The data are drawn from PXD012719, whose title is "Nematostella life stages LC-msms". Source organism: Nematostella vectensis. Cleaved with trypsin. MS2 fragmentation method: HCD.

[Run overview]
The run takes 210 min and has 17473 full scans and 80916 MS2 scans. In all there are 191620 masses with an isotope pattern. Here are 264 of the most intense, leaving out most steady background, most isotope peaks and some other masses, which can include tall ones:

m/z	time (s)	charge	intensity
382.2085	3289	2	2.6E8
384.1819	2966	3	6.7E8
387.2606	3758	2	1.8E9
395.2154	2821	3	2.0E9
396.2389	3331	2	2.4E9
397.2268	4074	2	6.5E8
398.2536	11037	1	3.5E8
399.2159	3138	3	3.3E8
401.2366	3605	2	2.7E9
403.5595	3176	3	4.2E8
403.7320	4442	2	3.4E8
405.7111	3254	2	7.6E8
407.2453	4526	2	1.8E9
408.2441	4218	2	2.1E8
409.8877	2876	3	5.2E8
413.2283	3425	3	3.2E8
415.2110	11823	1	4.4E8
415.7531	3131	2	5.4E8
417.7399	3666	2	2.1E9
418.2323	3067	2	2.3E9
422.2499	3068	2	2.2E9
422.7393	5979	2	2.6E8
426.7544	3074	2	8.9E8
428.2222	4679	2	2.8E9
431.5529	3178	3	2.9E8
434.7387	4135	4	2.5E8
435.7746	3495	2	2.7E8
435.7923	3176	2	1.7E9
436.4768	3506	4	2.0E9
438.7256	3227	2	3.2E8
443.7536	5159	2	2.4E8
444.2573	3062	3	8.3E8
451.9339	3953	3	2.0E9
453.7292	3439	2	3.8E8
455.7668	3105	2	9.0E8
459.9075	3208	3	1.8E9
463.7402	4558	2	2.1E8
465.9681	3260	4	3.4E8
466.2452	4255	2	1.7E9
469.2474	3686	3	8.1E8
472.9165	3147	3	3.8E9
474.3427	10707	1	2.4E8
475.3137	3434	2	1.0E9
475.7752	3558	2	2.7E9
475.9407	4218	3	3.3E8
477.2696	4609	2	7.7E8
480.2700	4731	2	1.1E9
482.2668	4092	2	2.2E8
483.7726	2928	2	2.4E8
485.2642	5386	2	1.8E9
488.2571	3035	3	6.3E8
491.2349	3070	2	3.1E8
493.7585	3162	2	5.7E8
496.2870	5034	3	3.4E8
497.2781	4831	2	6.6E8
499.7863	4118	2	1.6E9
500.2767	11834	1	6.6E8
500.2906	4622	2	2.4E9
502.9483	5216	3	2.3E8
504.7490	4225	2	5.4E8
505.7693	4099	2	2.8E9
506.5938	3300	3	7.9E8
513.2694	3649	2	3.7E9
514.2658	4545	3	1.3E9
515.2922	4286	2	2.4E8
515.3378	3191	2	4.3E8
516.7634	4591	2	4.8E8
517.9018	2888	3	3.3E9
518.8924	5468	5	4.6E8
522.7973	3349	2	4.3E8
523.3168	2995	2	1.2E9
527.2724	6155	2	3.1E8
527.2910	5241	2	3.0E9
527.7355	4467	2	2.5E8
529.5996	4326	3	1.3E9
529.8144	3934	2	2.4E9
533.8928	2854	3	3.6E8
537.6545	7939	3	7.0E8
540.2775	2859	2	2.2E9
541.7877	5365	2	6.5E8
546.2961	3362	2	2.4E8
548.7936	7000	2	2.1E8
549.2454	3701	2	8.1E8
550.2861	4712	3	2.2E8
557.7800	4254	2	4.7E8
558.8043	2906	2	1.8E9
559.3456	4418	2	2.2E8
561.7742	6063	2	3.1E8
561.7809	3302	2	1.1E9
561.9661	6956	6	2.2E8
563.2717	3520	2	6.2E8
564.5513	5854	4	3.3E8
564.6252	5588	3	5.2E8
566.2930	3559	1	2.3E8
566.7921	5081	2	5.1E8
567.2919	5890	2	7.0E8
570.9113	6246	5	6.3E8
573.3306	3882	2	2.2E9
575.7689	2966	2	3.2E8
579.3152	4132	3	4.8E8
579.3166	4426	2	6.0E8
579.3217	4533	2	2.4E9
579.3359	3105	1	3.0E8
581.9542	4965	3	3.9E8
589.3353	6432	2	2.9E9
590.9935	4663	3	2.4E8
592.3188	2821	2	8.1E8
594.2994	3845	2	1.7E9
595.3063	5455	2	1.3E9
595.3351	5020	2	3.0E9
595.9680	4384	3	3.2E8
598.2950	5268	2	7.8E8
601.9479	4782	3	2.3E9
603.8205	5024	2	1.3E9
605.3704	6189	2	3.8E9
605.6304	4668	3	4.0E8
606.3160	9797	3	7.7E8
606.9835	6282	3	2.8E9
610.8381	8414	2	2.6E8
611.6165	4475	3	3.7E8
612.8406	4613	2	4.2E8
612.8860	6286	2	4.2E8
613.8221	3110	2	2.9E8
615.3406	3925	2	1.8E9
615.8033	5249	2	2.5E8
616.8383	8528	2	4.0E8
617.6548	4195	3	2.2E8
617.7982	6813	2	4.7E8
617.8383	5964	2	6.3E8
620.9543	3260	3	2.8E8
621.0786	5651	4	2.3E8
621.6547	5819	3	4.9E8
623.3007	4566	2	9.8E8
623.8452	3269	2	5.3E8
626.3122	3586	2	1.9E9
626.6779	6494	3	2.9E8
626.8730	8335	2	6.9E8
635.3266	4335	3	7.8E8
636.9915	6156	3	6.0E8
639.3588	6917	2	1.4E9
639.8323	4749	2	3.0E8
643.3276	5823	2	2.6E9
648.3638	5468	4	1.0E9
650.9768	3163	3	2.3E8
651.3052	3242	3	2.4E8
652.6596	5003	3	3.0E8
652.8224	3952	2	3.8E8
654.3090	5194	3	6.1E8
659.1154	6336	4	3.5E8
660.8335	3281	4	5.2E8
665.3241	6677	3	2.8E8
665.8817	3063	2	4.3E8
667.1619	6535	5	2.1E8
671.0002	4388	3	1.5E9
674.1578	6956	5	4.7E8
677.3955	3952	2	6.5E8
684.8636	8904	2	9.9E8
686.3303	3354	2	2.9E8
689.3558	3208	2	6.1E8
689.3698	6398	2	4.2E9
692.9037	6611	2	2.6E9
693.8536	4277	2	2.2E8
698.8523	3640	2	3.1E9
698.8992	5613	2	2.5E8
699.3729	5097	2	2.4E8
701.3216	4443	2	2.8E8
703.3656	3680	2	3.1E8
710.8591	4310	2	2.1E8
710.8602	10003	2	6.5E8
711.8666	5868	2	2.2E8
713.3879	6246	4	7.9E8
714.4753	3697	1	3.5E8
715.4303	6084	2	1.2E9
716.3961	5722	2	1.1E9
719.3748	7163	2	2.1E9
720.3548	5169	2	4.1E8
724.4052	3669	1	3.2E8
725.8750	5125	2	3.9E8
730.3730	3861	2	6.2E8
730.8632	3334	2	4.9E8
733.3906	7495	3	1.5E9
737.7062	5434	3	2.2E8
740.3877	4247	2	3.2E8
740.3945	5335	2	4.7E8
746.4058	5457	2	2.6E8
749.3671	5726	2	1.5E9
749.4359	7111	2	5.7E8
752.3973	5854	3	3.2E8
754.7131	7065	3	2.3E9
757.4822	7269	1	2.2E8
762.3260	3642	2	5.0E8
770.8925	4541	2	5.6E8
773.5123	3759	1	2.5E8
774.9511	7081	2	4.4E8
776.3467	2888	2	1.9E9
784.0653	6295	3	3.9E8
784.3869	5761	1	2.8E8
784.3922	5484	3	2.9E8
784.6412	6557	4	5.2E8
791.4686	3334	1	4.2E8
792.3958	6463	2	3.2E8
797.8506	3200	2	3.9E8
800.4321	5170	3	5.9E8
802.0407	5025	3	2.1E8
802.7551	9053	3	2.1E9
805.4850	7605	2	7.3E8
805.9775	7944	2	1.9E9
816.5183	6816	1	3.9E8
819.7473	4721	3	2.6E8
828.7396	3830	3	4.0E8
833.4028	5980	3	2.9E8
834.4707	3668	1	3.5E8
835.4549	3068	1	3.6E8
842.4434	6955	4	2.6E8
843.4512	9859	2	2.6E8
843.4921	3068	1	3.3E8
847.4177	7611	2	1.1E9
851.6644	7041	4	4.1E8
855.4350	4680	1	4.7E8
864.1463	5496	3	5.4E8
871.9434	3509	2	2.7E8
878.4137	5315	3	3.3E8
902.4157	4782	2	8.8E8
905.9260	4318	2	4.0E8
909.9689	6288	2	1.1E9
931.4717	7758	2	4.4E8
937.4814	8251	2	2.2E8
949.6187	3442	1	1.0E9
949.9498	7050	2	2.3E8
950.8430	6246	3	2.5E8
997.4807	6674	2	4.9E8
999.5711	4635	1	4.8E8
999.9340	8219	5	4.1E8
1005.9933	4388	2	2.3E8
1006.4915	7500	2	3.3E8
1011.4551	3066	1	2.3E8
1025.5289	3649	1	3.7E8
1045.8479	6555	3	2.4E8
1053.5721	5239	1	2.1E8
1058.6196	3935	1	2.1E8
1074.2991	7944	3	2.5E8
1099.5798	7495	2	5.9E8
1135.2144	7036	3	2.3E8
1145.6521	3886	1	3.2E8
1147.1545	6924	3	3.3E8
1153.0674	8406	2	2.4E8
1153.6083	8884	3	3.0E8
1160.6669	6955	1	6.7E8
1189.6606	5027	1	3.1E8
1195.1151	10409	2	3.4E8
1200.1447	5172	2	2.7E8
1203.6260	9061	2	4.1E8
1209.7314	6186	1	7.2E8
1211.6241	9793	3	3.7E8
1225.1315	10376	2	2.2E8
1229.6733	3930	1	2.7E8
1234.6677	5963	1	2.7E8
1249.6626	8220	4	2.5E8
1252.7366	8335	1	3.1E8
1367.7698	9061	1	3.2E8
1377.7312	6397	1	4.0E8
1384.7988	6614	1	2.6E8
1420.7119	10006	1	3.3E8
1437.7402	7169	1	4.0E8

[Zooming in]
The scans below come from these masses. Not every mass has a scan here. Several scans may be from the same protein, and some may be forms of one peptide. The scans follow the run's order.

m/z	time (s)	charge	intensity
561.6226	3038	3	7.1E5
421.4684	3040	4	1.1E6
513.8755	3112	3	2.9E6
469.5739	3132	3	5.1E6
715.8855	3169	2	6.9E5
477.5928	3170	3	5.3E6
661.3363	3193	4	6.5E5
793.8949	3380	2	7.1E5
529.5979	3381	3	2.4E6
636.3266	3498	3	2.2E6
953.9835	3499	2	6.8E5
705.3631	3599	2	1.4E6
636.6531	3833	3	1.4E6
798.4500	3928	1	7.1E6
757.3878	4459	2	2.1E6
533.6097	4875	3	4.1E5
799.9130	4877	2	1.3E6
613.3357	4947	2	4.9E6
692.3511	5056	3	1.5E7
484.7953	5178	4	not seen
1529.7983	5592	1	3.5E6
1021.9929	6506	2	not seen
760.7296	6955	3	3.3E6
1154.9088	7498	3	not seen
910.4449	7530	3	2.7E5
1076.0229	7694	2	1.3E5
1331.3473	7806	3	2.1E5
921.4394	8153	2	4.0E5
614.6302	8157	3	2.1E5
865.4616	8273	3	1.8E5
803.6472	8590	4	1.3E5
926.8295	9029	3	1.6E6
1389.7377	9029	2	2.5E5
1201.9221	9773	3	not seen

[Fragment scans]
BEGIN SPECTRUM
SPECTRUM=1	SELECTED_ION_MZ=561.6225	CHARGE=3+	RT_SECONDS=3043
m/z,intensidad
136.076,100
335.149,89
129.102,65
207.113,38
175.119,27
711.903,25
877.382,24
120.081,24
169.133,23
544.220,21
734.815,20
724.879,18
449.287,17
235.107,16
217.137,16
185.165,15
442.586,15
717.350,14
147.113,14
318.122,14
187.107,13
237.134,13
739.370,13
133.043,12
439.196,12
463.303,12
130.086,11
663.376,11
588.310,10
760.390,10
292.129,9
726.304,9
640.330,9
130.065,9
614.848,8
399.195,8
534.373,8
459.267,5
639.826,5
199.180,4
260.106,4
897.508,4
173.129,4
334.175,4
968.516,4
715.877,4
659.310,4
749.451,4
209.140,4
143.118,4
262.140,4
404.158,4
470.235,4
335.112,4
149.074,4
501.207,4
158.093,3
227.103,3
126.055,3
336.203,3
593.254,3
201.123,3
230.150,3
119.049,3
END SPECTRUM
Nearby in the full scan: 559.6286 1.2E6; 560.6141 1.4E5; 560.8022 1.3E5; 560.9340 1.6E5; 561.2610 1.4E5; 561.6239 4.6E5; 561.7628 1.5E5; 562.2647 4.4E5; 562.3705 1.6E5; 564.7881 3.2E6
Fragment ions: F immonium 120.081; y1-H2O 129.102; y1-NH3 130.086; Y immonium 136.076; y1 147.113; a2 207.113; b2 235.107; y2 262.140; b3 292.129; int(GLY) 334.175; y3 399.195; y10++ 639.826; y12-H2O++ 715.877; y12++ 724.879; y6 739.370; y13++ 760.390; y8 968.516
Suggested sequence: YAGLYFTKPDKHDK
Estimated probability: 99%
From: DNA polymerase (NEMVEDRAFT_v1g233970, A7RH52)

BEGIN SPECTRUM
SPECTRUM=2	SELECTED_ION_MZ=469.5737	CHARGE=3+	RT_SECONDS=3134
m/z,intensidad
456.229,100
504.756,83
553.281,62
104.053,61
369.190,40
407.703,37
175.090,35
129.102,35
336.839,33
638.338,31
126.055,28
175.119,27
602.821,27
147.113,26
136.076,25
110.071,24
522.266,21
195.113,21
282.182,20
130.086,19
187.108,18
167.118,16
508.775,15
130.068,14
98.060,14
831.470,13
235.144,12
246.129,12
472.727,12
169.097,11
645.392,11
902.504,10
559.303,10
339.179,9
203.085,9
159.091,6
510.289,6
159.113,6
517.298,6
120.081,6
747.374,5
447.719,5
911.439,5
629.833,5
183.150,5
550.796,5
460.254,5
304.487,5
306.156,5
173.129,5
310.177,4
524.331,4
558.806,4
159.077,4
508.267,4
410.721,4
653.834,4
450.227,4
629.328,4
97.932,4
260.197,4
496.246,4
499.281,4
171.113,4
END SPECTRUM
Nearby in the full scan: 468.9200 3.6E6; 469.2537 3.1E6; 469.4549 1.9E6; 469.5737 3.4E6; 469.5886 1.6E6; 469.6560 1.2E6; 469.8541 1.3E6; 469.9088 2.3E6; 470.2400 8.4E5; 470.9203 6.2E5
Fragment ions: nothing assigned
Suggested sequence: no reliable match

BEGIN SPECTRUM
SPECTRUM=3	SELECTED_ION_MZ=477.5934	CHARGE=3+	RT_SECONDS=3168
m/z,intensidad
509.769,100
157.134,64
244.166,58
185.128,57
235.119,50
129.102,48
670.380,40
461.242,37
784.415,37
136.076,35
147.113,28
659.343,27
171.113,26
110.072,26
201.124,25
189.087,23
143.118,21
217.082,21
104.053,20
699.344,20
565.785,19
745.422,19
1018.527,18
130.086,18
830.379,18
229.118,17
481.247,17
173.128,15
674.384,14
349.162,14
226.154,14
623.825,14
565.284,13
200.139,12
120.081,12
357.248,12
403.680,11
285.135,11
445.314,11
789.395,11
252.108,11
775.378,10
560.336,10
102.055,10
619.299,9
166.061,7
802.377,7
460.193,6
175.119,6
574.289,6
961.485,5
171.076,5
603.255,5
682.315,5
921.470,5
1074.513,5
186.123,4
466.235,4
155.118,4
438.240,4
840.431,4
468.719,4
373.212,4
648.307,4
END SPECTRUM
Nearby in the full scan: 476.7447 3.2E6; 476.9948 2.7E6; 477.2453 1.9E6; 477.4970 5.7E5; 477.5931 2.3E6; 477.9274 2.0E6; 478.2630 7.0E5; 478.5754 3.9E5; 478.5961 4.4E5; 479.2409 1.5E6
Fragment ions: E immonium 102.055; H immonium 110.072; y1-H2O 129.102; y1-NH3 130.086; int(AV-CO) 143.118; y1 147.113; a2 157.134; int(AV) 171.113; b2 185.128; int(SE-CO) 189.087; int(VE-CO) 201.124; int(SE) 217.082; y2-H2O 226.154; int(VE) 229.118; int(PH) 235.119; y2 244.166; int(HN) 252.108; int(PHN) 349.162; y3 357.248; y8++ 461.242; y9++ 509.769; y10-H2O++ 565.284; y10++ 574.289; y11++ 623.825; y12++ 659.343; y6 670.380; y7 784.415; b8-H2O 840.431; y8 921.470; y9 1018.527; b10 1074.513
Suggested sequence: IAVEPHNPSELPK
Estimated probability: 99%
From: 116 kDa U5 small nuclear ribonucleoprotein component (NEMVEDRAFT_v1g189775, A7SGZ8)

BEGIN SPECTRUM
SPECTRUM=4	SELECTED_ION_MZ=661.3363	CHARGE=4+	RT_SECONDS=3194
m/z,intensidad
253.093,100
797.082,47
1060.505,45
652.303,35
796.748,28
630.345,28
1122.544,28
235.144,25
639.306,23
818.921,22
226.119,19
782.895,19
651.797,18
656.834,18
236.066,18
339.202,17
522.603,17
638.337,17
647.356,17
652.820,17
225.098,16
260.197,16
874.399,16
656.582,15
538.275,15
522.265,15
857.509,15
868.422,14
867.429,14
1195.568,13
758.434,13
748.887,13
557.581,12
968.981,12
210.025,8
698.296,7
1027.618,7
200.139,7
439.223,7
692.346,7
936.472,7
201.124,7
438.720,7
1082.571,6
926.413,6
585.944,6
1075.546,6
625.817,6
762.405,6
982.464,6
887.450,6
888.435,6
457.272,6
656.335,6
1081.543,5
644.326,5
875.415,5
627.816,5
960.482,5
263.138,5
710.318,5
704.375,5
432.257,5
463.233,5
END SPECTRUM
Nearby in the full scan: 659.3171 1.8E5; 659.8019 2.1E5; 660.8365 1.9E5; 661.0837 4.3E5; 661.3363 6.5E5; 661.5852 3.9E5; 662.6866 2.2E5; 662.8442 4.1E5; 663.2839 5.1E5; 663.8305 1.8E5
Fragment ions: a2 225.098; b2 253.093; y2 260.197; int(PQL) 339.202; b15+++ 557.581; y6 630.345; y12++ 647.356; precursor-H2O++++ 656.335; precursor-NH3++++ 656.582; precursor-NH3++++ isotope 656.834; b6 704.375; y7 758.434; y22+++ 796.748; y22+++ isotope 797.082; y16++ 818.921; y8 857.509; b7 867.429; y17++ 887.450; y18++ 968.981; y10 1027.618
Suggested sequence: DHPQLIYHNGGDEHGIVKPSGELK via the M+2 peak
Estimated probability: 90%
From: D-serine dehydratase-like domain-containing protein (NEMVEDRAFT_v1g216488, A7SRW6)

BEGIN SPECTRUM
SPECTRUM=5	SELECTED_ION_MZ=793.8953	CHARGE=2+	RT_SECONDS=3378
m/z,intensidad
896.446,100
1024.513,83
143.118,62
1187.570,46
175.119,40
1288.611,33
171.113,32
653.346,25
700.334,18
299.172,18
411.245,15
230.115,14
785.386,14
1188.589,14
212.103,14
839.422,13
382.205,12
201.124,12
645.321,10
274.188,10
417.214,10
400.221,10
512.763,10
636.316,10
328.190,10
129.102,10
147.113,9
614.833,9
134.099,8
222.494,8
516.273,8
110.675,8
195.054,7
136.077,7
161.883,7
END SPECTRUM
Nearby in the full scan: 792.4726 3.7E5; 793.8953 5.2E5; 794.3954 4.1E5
Fragment ions: Y immonium 136.077; a2 143.118; b2 171.113; y1 175.119; int(QT-H2O) 212.103; int(QT) 230.115; y2 274.188; b3 299.172; b4-H2O 382.205; b4 400.221; y3 411.245; y8++ 512.763; y5-NH3 636.316; y5 653.346; y11-NH3++ 700.334; precursor-NH3++ 785.386; y6 839.422; y7 896.446; y8 1024.513; y9 1187.570; y10 1288.611
Suggested sequence: GIQTYQGWNQHVR
Estimated probability: 99%
From: D-serine dehydratase-like domain-containing protein (NEMVEDRAFT_v1g216488, A7SRW6)

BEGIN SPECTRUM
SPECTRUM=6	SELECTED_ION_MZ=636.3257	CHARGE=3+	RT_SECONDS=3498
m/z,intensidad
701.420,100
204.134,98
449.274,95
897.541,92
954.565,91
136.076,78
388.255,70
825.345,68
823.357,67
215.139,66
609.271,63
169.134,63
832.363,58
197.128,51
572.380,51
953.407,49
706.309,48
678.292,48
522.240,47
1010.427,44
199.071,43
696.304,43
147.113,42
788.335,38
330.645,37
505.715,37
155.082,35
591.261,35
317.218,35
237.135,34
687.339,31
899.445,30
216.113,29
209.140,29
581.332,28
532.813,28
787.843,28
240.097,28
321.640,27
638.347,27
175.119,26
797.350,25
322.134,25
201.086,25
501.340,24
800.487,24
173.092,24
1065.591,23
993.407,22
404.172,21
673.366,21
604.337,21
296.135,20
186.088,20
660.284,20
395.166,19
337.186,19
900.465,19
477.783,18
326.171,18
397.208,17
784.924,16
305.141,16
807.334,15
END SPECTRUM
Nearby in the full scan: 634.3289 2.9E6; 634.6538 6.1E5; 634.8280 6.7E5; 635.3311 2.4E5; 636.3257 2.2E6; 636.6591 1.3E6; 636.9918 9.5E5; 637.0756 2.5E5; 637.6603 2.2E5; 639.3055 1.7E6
Fragment ions: y1 147.113; int(GP) 155.082; int(PV-CO) 169.134; int(EA-CO) 173.092; int(QG) 186.088; int(PV) 197.128; int(EA) 201.086; y2 204.134; a2 209.140; b2 237.135; b6-H2O++ 296.135; b6++ 305.141; y3 317.218; int(PVE) 326.171; y4 388.255; int(PVEA) 397.208; b8-H2O++ 404.172; y9++ 449.274; y10++ 477.783; y5 501.340; b10++ 505.715; b5 522.240; y11-H2O++ 532.813; y6 572.380; int(PVEAIA) 581.332; b6-H2O 591.261; b6 609.271; b7-H2O 678.292; b7 696.304; y7 701.420; a8 797.350; y8 800.487; b8-H2O 807.334; b8 825.345; y9 897.541; b9 953.407; y10 954.565; b10-NH3 993.407; b10 1010.427; y11-NH3 1065.591
Suggested sequence: HVNGNSSEQGPVEAIAIGK
Estimated probability: 99%
From: Ammonium transporter (NEMVEDRAFT_v1g158535, A7RH04)

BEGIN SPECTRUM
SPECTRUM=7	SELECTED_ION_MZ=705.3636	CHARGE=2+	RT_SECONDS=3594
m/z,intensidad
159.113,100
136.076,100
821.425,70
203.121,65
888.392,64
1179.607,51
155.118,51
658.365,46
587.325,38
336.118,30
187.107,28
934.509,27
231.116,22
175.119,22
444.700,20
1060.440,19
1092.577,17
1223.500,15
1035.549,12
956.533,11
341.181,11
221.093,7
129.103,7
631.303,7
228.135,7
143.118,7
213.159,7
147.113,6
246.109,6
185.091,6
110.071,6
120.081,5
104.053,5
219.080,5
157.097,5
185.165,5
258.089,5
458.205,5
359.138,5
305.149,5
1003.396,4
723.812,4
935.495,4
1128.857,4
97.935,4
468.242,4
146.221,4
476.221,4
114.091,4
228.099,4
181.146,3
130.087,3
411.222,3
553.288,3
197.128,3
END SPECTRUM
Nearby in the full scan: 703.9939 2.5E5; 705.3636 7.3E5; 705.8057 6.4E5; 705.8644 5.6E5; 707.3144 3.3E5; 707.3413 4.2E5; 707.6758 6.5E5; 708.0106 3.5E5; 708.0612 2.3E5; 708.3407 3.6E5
Fragment ions: M immonium 104.053; Y immonium 136.076; y1 175.119; a2 203.121; int(MS) 219.080; int(SGT-H2O) 228.099; int(QV) 228.135; b2 231.116; int(SGT) 246.109; b5-H2O 458.205; b5 476.221; y5 587.325; y6 658.365; y7 821.425; y8 934.509; y9 1035.549; y10 1092.577; y11 1179.607
Suggested sequence: VMSGTLYAGQQVR
Estimated probability: 99%
From: 116 kDa U5 small nuclear ribonucleoprotein component (NEMVEDRAFT_v1g189775, A7SGZ8)

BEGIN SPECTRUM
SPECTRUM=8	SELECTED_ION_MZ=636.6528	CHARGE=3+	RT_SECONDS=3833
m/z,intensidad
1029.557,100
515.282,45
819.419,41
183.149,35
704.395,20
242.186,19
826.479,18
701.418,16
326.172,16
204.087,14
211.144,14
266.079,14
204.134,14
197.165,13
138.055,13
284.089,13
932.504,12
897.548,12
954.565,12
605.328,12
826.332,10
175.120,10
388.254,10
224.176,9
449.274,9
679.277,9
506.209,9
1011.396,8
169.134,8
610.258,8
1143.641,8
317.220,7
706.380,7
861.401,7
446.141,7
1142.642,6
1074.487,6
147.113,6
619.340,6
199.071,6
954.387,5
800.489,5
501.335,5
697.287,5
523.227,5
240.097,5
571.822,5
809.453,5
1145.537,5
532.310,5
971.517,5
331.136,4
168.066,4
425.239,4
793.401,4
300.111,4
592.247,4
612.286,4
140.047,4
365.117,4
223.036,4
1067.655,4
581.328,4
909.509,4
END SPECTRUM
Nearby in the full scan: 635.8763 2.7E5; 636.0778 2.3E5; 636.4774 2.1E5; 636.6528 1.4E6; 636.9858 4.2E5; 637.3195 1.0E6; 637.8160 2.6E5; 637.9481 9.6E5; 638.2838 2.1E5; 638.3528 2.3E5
Against scan 6, the neutral mass is about 0.98 Da heavier. The peaks in common include that scan's y3, y4, y5, y7, y8, y9, y9++ and y10. Shifted by that mass: that scan's b5 to 523.227, b6 to 610.258, b7 to 697.287, b8 to 826.332, b9 to 954.387.
Fragment ions: y1 147.113; y2 204.134; y3 317.220; int(PVE) 326.172; y4 388.254; y9++ 449.274; y5 501.335; b10++ 506.209; b5 523.227; int(PVEAIA) 581.328; b6-H2O 592.247; b6 610.258; b7-H2O 679.277; b7 697.287; y7 701.418; y8 800.489; b8 826.332; y9 897.548; b9 954.387; y10 954.565
Suggested sequence: HVN(deam)GNSSEQGPVEAIAIGK
Estimated probability: 80%
Not ruled out: HVNGN(deam)SSEQGPVEAIAIGK, probability 15%
Positional isomers that this scan does not fully resolve.
From: Ammonium transporter (NEMVEDRAFT_v1g158535, A7RH04)

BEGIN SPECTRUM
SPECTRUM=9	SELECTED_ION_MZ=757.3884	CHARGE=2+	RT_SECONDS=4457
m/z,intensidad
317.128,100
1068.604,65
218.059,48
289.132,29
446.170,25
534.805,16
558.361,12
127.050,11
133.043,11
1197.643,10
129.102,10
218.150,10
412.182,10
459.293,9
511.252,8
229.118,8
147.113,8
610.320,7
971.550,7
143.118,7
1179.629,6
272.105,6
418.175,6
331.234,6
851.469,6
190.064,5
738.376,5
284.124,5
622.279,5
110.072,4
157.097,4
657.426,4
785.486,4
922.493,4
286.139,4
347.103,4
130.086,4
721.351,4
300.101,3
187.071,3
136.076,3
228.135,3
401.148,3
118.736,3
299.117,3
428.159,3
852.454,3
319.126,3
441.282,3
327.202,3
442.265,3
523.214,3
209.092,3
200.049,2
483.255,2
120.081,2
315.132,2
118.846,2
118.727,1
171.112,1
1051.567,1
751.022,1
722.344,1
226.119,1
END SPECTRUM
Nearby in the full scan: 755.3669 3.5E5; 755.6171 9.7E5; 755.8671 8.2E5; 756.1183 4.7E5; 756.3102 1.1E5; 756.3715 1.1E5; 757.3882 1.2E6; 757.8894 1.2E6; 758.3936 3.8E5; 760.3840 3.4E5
Fragment ions: y1-H2O 129.102; y1-NH3 130.086; a1 133.043; y1 147.113; int(GV) 157.097; int(GE) 187.071; a2 190.064; b2-H2O 200.049; b2 218.059; y2 218.150; int(QV) 228.135; int(VE) 229.118; int(EPG) 284.124; int(GVE) 286.139; a3 289.132; b3-H2O 299.117; int(GEQ) 315.132; b3 317.128; int(QVV) 327.202; y3 331.234; int(PGEQ) 412.182; a4 418.175; b4-H2O 428.159; y4-H2O 441.282; y4-NH3 442.265; b4 446.170; y4 459.293; int(PGEQV) 511.252; y10++ 534.805; y5 558.361; int(PGEQVV) 610.320; y6 657.426; y7 785.486; y9 971.550; y10 1068.604; y11-H2O 1179.629; y11 1197.643
Suggested sequence: C(cam)GVEPGEQVVQLAK
Estimated probability: 99%
From: D-serine dehydratase-like domain-containing protein (NEMVEDRAFT_v1g216488, A7SRW6)

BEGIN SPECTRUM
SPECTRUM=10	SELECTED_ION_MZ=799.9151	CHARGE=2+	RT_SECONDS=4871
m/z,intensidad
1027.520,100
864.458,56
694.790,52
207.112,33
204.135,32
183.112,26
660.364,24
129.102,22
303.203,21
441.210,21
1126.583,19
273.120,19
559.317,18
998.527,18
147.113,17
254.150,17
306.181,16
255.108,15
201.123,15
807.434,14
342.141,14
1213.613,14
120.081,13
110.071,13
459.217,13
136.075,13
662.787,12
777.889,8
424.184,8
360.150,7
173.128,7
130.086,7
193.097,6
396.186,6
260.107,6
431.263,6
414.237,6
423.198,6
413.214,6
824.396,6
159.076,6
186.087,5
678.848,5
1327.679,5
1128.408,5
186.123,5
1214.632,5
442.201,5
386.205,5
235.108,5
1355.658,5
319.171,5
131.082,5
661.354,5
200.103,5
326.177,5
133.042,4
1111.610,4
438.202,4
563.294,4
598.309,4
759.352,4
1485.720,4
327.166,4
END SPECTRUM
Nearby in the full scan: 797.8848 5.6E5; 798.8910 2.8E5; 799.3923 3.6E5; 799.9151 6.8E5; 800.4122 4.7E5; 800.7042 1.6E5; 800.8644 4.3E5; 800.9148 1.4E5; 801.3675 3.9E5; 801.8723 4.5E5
Fragment ions: F immonium 120.081; y1-H2O 129.102; y1-NH3 130.086; int(SA-CO) 131.082; Y immonium 136.075; y1 147.113; int(SA) 159.076; a2 173.128; b2-H2O 183.112; int(AN) 186.087; y2-H2O 186.123; int(AQ) 200.103; b2 201.123; y2 204.135; b3-H2O 254.150; int(SAN-H2O) 255.108; int(SAN) 273.120; y3 303.203; int(SANS) 360.150; b4 386.205; y4-NH3 414.237; y4 431.263; y6 559.317; y12-H2O++ 598.309; y7 660.364; y8 807.434; y9 864.458; y10 1027.520; y11 1126.583; y12 1213.613; y13 1327.679; y15 1485.720
Suggested sequence: ISANSVYGFTGAQVGK
Estimated probability: 99%
From: DNA polymerase (NEMVEDRAFT_v1g233970, A7RH52)

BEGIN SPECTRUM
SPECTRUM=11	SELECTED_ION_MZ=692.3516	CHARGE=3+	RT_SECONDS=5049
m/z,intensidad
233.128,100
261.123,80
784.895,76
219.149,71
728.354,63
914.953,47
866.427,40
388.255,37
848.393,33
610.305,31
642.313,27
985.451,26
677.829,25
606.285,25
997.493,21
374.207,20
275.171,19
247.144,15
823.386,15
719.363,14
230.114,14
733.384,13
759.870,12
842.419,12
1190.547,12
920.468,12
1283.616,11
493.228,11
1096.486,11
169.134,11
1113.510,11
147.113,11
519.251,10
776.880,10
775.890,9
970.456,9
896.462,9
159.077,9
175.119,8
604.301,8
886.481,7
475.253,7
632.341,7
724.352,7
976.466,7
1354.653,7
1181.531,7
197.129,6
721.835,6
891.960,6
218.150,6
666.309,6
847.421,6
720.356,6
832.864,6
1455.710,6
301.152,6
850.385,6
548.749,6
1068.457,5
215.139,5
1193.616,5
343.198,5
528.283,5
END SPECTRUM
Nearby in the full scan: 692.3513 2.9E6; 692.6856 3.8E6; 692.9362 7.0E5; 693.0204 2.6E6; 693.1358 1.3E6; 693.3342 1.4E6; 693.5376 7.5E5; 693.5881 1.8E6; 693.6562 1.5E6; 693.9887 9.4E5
Fragment ions: y1 147.113; int(VP-CO) 169.134; int(VP) 197.129; int(LT) 215.139; y2 218.150; a2 219.149; int(TAG) 230.114; int(PY-CO) 233.128; b2 247.144; int(PY) 261.123; y3 275.171; int(LTAG) 343.198; int(PYL) 374.207; y4 388.255; int(PYLT) 475.253; y9++ 493.228; y10-NH3++ 548.749; y17+++ 610.305; y12++ 642.313; y13++ 677.829; y14++ 728.354; y15-H2O++ 775.890; y15++ 784.895; y8 848.393; y16++ 866.427; y17++ 914.953; y9 985.451; y10-NH3 1096.486; y10 1113.510; y12 1283.616; y13 1354.653; y14 1455.710
Suggested sequence: FVPYLTAGIQHGC(cam)QDLGAK
Estimated probability: 99%
From: Inosine-5'-monophosphate dehydrogenase (NEMVEDRAFT_v1g177384, A7RG06)

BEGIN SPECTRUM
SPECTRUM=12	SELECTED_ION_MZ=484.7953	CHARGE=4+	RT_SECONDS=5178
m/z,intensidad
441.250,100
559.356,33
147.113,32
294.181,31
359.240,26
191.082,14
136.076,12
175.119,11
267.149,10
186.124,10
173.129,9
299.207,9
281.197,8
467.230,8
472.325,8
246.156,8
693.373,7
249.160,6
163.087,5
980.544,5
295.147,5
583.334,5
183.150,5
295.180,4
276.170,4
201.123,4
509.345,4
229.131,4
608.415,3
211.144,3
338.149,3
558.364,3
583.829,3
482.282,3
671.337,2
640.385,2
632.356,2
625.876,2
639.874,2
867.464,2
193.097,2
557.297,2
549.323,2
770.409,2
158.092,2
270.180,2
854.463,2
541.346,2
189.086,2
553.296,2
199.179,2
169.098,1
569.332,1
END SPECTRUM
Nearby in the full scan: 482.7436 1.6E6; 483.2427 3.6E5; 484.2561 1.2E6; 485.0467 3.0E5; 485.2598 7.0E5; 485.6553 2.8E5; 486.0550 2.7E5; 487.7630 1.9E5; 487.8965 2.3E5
Fragment ions: y1-NH3 158.092; b2-NH3 169.098; y1 175.119; b2 186.124; y2-NH3 229.131; y2 246.156; b3-H2O 281.197; b3 299.207; y3 359.240; y4 472.325; b5 509.345; y5-H2O 541.346; int(PIVNE) 553.296; y5 559.356; b11++ 583.334; b6 608.415; b12++ 639.874
Suggested sequence: GKLPIVNEKGELVSLIAR
Estimated probability: 99%
From: Inosine-5'-monophosphate dehydrogenase (NEMVEDRAFT_v1g177384, A7RG06)

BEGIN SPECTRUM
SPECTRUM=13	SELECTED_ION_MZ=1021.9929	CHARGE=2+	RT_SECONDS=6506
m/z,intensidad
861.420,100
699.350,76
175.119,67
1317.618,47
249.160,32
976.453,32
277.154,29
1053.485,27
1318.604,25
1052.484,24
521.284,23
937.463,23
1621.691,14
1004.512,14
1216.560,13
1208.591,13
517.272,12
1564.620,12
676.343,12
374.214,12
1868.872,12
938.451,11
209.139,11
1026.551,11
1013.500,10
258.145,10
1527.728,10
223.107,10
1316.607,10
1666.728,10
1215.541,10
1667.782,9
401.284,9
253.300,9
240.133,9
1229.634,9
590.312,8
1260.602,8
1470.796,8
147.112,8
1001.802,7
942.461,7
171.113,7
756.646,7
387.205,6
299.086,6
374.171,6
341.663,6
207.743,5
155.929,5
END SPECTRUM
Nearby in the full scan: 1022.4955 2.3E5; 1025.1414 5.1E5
Fragment ions: y1 175.119; a2 249.160; b2 277.154; y3 374.214; y4 521.284; y7 861.420; y8 976.453; y11 1260.602; y12 1317.618; y15 1666.728
Suggested sequence: LYVDSFGGNIDPQDFAQR via the M+1 peak
Estimated probability: 90%
From: 116 kDa U5 small nuclear ribonucleoprotein component (NEMVEDRAFT_v1g189775, A7SGZ8)

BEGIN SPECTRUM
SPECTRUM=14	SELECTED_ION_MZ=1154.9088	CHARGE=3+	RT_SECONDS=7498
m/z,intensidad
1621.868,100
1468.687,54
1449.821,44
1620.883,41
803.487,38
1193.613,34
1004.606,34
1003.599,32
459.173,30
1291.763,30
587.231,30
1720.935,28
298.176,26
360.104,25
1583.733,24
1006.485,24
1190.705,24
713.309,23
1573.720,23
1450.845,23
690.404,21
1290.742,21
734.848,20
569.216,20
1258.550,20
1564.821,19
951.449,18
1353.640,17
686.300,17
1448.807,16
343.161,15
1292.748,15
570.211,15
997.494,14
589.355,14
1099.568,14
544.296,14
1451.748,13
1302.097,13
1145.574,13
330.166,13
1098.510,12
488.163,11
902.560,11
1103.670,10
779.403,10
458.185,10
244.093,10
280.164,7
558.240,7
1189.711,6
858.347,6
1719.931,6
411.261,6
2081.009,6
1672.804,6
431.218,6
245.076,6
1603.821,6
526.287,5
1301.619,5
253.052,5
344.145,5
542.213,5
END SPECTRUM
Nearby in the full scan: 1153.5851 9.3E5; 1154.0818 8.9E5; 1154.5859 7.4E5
Fragment ions: nothing assigned
Suggested sequence: not identified
Several fragments fit a peptide of similar m/z: VQDDEVGDGTTSVTVLTSELLK (2+, m/z 1153.59): b3 343.161; b4 458.185; b5 587.231; y5 589.355; b6 686.300; y6 690.404; y7 803.487; b8 858.347; y8 902.560; y9 1003.599; y11 1189.711; y17 1719.931

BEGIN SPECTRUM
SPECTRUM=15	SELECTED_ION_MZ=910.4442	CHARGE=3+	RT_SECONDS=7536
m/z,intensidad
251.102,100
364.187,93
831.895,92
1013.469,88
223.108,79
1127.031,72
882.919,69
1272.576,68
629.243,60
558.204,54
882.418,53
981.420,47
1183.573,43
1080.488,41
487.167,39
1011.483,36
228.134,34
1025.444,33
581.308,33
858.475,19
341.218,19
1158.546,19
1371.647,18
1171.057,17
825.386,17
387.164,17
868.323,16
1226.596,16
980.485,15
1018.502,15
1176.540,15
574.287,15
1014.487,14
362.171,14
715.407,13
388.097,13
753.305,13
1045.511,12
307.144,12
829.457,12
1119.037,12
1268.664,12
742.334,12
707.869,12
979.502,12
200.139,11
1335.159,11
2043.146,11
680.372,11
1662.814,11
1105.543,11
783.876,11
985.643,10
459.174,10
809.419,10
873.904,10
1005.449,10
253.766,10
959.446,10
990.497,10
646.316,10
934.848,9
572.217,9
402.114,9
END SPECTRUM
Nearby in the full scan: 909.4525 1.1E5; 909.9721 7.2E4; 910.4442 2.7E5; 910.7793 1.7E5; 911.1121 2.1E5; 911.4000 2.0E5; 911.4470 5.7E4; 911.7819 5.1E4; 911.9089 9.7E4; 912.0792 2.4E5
Fragment ions: int(LN-CO) 200.139; a2 223.108; int(LN) 228.134; b2 251.102; int(LLN) 341.218; b3 364.187; b5-NH3 574.287; y5 581.308; y6 680.372; y7 809.419; y15++ 831.895; y16-NH3++ 873.904; y16++ 882.418; y16++ isotope 882.919; y9 1011.483; y18++ 1013.469; y20++ 1127.031; y10 1158.546; y21++ 1183.573; y11 1272.576; y12 1371.647; y15 1662.814
Suggested sequence: SYLLNIFDTPGHVNFSDEVTAAYR
Estimated probability: 99%
From: 116 kDa U5 small nuclear ribonucleoprotein component (NEMVEDRAFT_v1g189775, A7SGZ8)

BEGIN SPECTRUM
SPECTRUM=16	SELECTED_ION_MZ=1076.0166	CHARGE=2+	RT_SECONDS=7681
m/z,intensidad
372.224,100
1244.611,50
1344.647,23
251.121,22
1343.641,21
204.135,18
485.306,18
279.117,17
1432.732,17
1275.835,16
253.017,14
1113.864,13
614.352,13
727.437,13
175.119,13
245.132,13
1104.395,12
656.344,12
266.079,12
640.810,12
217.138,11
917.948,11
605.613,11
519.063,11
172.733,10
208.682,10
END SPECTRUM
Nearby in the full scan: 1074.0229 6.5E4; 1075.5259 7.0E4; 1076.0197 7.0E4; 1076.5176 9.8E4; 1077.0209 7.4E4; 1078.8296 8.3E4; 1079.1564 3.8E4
Fragment ions: y2 204.135; a2 251.121; b2 279.117; y4 372.224; y5 485.306; y6 614.352; y7 727.437; y11 1244.611
Suggested sequence: FMVDSDIVGC(cam)NWIELPAGK
Estimated probability: 90%
From: DNA polymerase (NEMVEDRAFT_v1g233970, A7RH52)

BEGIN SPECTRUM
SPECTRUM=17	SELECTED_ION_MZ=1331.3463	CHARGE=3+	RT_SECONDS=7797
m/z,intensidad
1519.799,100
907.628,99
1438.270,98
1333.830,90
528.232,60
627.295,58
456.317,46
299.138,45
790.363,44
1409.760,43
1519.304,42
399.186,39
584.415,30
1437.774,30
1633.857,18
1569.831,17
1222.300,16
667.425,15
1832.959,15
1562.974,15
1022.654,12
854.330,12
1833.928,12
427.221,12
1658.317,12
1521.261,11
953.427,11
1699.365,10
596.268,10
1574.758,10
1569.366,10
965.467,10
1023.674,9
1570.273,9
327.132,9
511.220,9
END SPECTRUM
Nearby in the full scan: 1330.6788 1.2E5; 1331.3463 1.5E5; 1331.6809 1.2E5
Fragment ions: a2 299.138; b2 327.132; int(PTAE) 399.186; int(PLTD) 427.221; y4 456.317; int(PTAEE) 528.232; y5 584.415; b5 596.268; int(PTAEEV) 627.295; y12++ 667.425; y8 907.628; b8 953.427; y9 1022.654; y12 1333.830; y26++ 1437.774; y26++ isotope 1438.270; y27++ 1519.304; y27++ isotope 1519.799; y14 1562.974
Suggested sequence: YYPTAEEVYGPDVETLVQEEDTQPLTDPIIKPVLK via the M+2 peak
Estimated probability: 55%
Not ruled out: YYPTAEEVYGPDVETLVQ(deam)EEDTQPLTDPIIKPVLK via the M+1 peak, probability 25%; YYPTAEEVYGPDVETLVQEEDTQ(deam)PLTDPIIKPVLK via the M+1 peak, probability 10%
The 1 Da shift has two readings: isotope or deamidation.
From: 116 kDa U5 small nuclear ribonucleoprotein component (NEMVEDRAFT_v1g189775, A7SGZ8)

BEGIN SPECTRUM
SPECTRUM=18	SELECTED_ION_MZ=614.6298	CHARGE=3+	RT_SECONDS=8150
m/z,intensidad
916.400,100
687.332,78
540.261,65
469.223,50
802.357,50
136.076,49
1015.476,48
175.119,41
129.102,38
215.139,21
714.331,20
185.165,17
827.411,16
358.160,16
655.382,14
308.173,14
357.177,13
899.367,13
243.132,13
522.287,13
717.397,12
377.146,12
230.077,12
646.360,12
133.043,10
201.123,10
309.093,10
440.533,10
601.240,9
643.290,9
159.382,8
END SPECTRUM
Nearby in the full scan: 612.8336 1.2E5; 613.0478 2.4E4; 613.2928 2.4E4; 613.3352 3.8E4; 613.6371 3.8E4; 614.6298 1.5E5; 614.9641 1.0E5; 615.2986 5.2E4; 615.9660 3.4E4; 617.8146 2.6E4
Fragment ions: Y immonium 136.076; y1 175.119; a2 215.139; int(ND) 230.077; b2 243.132; int(LGDA) 357.177; b3 358.160; int(NDF) 377.146; y3 469.223; y4 540.261; b6 643.290; y5 687.332; b7 714.331; y6 802.357; b8 827.411; y7-NH3 899.367; y7 916.400; y8 1015.476
Suggested sequence: LEDLGDAIVNDFAYMR
Estimated probability: 99%
From: GOLD domain-containing protein (NEMVEDRAFT_v1g185723, A7S4Z3)

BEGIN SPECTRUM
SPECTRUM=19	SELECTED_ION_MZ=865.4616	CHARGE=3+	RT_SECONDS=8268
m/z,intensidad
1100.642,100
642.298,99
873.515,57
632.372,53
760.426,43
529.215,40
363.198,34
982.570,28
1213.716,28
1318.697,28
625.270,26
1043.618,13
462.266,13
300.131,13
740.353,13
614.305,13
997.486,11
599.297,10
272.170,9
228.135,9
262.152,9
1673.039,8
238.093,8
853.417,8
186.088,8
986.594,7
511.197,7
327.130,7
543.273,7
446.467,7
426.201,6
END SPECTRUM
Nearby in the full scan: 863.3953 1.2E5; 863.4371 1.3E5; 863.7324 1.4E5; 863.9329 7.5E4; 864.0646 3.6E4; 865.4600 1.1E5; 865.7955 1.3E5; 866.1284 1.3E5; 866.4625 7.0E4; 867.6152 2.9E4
Fragment ions: int(GQ) 186.088; int(LGG) 228.135; b2 238.093; y2 262.152; int(NGQ) 300.131; y3 363.198; y4 462.266; b5 529.215; a6 614.305; y6 632.372; b6 642.298; y7 760.426; y8 873.515; y9 986.594; y10 1043.618; y11 1100.642; y12 1213.716
Suggested sequence: (carb)-HGFSGIPITENGQLGGILQGIVTSR
Estimated probability: 90%
From: Inosine-5'-monophosphate dehydrogenase (NEMVEDRAFT_v1g177384, A7RG06)

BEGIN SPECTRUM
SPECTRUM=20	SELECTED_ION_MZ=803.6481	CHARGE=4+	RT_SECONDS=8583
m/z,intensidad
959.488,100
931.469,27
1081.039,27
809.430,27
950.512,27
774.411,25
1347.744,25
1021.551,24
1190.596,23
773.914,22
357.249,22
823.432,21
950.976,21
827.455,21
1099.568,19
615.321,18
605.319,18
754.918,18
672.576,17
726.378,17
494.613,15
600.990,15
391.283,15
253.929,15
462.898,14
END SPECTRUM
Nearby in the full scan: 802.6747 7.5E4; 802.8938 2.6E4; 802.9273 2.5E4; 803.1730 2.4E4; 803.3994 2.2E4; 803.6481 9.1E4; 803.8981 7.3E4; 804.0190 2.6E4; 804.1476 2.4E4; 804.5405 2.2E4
Fragment ions: y3 357.249; b6-H2O 615.321; y13++ 773.914; y13++ isotope 774.411; y14++ 809.430; y17-NH3++ 950.976; y17++ 959.488
Suggested sequence: FGVETVAESMELGNEAAEYVSEHFVKPIK via the M+1 peak
Estimated probability: 60%
From: DNA polymerase (NEMVEDRAFT_v1g233970, A7RH52), if the peptide is right

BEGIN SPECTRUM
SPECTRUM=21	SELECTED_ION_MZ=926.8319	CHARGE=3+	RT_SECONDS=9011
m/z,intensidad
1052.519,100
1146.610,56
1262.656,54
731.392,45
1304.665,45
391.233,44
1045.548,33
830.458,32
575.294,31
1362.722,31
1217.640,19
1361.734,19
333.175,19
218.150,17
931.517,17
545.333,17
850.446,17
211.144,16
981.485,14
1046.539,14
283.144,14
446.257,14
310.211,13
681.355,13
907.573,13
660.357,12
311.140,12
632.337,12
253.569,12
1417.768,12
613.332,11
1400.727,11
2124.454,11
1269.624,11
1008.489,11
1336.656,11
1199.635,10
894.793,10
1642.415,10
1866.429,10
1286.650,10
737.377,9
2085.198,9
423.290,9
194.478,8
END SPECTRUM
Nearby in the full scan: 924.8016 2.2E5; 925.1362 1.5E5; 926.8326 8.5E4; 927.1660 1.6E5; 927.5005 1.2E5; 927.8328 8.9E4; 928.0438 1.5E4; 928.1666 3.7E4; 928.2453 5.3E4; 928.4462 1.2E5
Fragment ions: int(PL) 211.144; y2 218.150; int(PLV) 310.211; y3 333.175; y4 446.257; y5 545.333; b10++ 575.294; y6 660.357; b12++ 681.355; y7 731.392; y8 830.458; b7 850.446; y9 931.517; b8 981.485; y10 1045.548; b9 1052.519; y11 1146.610; y12-H2O 1199.635; y12 1217.640; b11 1262.656; y13-H2O 1286.650; y13 1304.665; b12 1361.734; y14-NH3 1400.727; y14 1417.768
Suggested sequence: KFEQGFIMAPLVLSATNTVADVIDAK
Estimated probability: 99%
From: Inosine-5'-monophosphate dehydrogenase (NEMVEDRAFT_v1g177384, A7RG06)

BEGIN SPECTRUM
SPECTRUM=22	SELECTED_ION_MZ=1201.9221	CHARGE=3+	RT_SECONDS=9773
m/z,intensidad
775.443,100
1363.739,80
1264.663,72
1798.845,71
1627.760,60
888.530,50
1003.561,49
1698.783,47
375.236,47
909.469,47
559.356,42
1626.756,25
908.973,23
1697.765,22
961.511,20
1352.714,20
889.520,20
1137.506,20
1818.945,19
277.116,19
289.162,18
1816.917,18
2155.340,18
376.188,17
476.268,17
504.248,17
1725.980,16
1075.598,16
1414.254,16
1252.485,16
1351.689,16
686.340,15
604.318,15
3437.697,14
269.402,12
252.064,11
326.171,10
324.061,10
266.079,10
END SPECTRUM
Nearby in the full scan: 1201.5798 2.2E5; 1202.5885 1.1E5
Fragment ions: y2 289.162; int(PDI) 326.171; int(EFV) 376.188; int(EFVQ) 504.248; y6 775.443; y7 888.530; y8 1003.561; b10 1252.485; y10 1264.663; y11 1363.739
Suggested sequence: AWSEFVQEC(cam)DPDIITGYNIVNFDLPYLLNR via the M+2 peak
Estimated probability: 60%
From: DNA polymerase (NEMVEDRAFT_v1g233970, A7RH52), if the peptide is right

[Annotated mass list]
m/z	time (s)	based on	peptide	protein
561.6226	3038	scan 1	YAGLYFTKPDKHDK	DNA polymerase (A7RH52)
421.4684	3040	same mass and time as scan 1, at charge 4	YAGLYFTKPDKHDK	DNA polymerase (A7RH52)
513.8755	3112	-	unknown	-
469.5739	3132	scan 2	unknown	-
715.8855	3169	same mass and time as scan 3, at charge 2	IAVEPHNPSELPK	116 kDa U5 small nuclear ribonucleoprotein component (A7SGZ8)
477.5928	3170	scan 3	IAVEPHNPSELPK	116 kDa U5 small nuclear ribonucleoprotein component (A7SGZ8)
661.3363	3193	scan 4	DHPQLIYHNGGDEHGIVKPSGELK via the M+2 peak	D-serine dehydratase-like domain-containing protein (A7SRW6)
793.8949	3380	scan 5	GIQTYQGWNQHVR	D-serine dehydratase-like domain-containing protein (A7SRW6)
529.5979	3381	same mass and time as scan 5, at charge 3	GIQTYQGWNQHVR	D-serine dehydratase-like domain-containing protein (A7SRW6)
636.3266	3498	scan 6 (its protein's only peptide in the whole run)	HVNGNSSEQGPVEAIAIGK	Ammonium transporter (A7RH04) (rests on one peptide)
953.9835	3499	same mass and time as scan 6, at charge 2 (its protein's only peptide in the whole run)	HVNGNSSEQGPVEAIAIGK	Ammonium transporter (A7RH04) (rests on one peptide)
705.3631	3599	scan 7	VMSGTLYAGQQVR	116 kDa U5 small nuclear ribonucleoprotein component (A7SGZ8)
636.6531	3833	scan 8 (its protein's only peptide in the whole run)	HVN(deam)GNSSEQGPVEAIAIGK (site uncertain)	Ammonium transporter (A7RH04) (rests on one peptide)
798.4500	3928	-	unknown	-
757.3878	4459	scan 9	C(cam)GVEPGEQVVQLAK	D-serine dehydratase-like domain-containing protein (A7SRW6)
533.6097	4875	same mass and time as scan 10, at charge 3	ISANSVYGFTGAQVGK	DNA polymerase (A7RH52)
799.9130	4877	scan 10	ISANSVYGFTGAQVGK	DNA polymerase (A7RH52)
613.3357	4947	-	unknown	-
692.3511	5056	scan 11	FVPYLTAGIQHGC(cam)QDLGAK	Inosine-5'-monophosphate dehydrogenase (A7RG06)
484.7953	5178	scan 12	GKLPIVNEKGELVSLIAR	Inosine-5'-monophosphate dehydrogenase (A7RG06)
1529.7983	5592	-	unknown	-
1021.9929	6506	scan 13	LYVDSFGGNIDPQDFAQR via the M+1 peak	116 kDa U5 small nuclear ribonucleoprotein component (A7SGZ8)
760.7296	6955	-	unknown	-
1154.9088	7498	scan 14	unknown	-
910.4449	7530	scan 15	SYLLNIFDTPGHVNFSDEVTAAYR	116 kDa U5 small nuclear ribonucleoprotein component (A7SGZ8)
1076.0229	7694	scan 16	FMVDSDIVGC(cam)NWIELPAGK	DNA polymerase (A7RH52)
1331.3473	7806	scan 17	YYPTAEEVYGPDVETLVQEEDTQPLTDPIIKPVLK via the M+2 peak (uncertain)	116 kDa U5 small nuclear ribonucleoprotein component (A7SGZ8)
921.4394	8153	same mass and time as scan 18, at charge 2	LEDLGDAIVNDFAYMR	GOLD domain-containing protein (A7S4Z3)
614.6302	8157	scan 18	LEDLGDAIVNDFAYMR	GOLD domain-containing protein (A7S4Z3)
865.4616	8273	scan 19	(carb)-HGFSGIPITENGQLGGILQGIVTSR	Inosine-5'-monophosphate dehydrogenase (A7RG06)
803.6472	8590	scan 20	FGVETVAESMELGNEAAEYVSEHFVKPIK via the M+1 peak (uncertain)	DNA polymerase (A7RH52), if the peptide is right
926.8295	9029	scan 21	KFEQGFIMAPLVLSATNTVADVIDAK	Inosine-5'-monophosphate dehydrogenase (A7RG06)
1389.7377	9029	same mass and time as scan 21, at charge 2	KFEQGFIMAPLVLSATNTVADVIDAK	Inosine-5'-monophosphate dehydrogenase (A7RG06)
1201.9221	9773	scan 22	AWSEFVQEC(cam)DPDIITGYNIVNFDLPYLLNR via the M+2 peak (uncertain)	DNA polymerase (A7RH52), if the peptide is right

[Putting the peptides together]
- Scans 1, 10 and 16: 3 peptides of DNA polymerase (NEMVEDRAFT_v1g233970, A7RH52). These scans cover residues 233-251, 683-698 and 797-810 of its 1092 residues. Scans 20 and 22 may belong here too.
- Scans 3, 7, 13, 15 and 17: 5 peptides of 116 kDa U5 small nuclear ribonucleoprotein component (NEMVEDRAFT_v1g189775, A7SGZ8). These scans cover residues 66-100, 198-221, 328-345, 499-511 and 593-605 of its 975 residues.
- Scans 4, 5 and 9: 3 peptides of D-serine dehydratase-like domain-containing protein (NEMVEDRAFT_v1g216488, A7SRW6). These scans cover residues 91-104, 116-128 and 223-246 of its 289 residues.
- Scans 11, 12, 19 and 21: 4 peptides of Inosine-5'-monophosphate dehydrogenase (NEMVEDRAFT_v1g177384, A7RG06). These scans cover residues 109-134, 137-161, 207-224 and 456-474 of its 514 residues.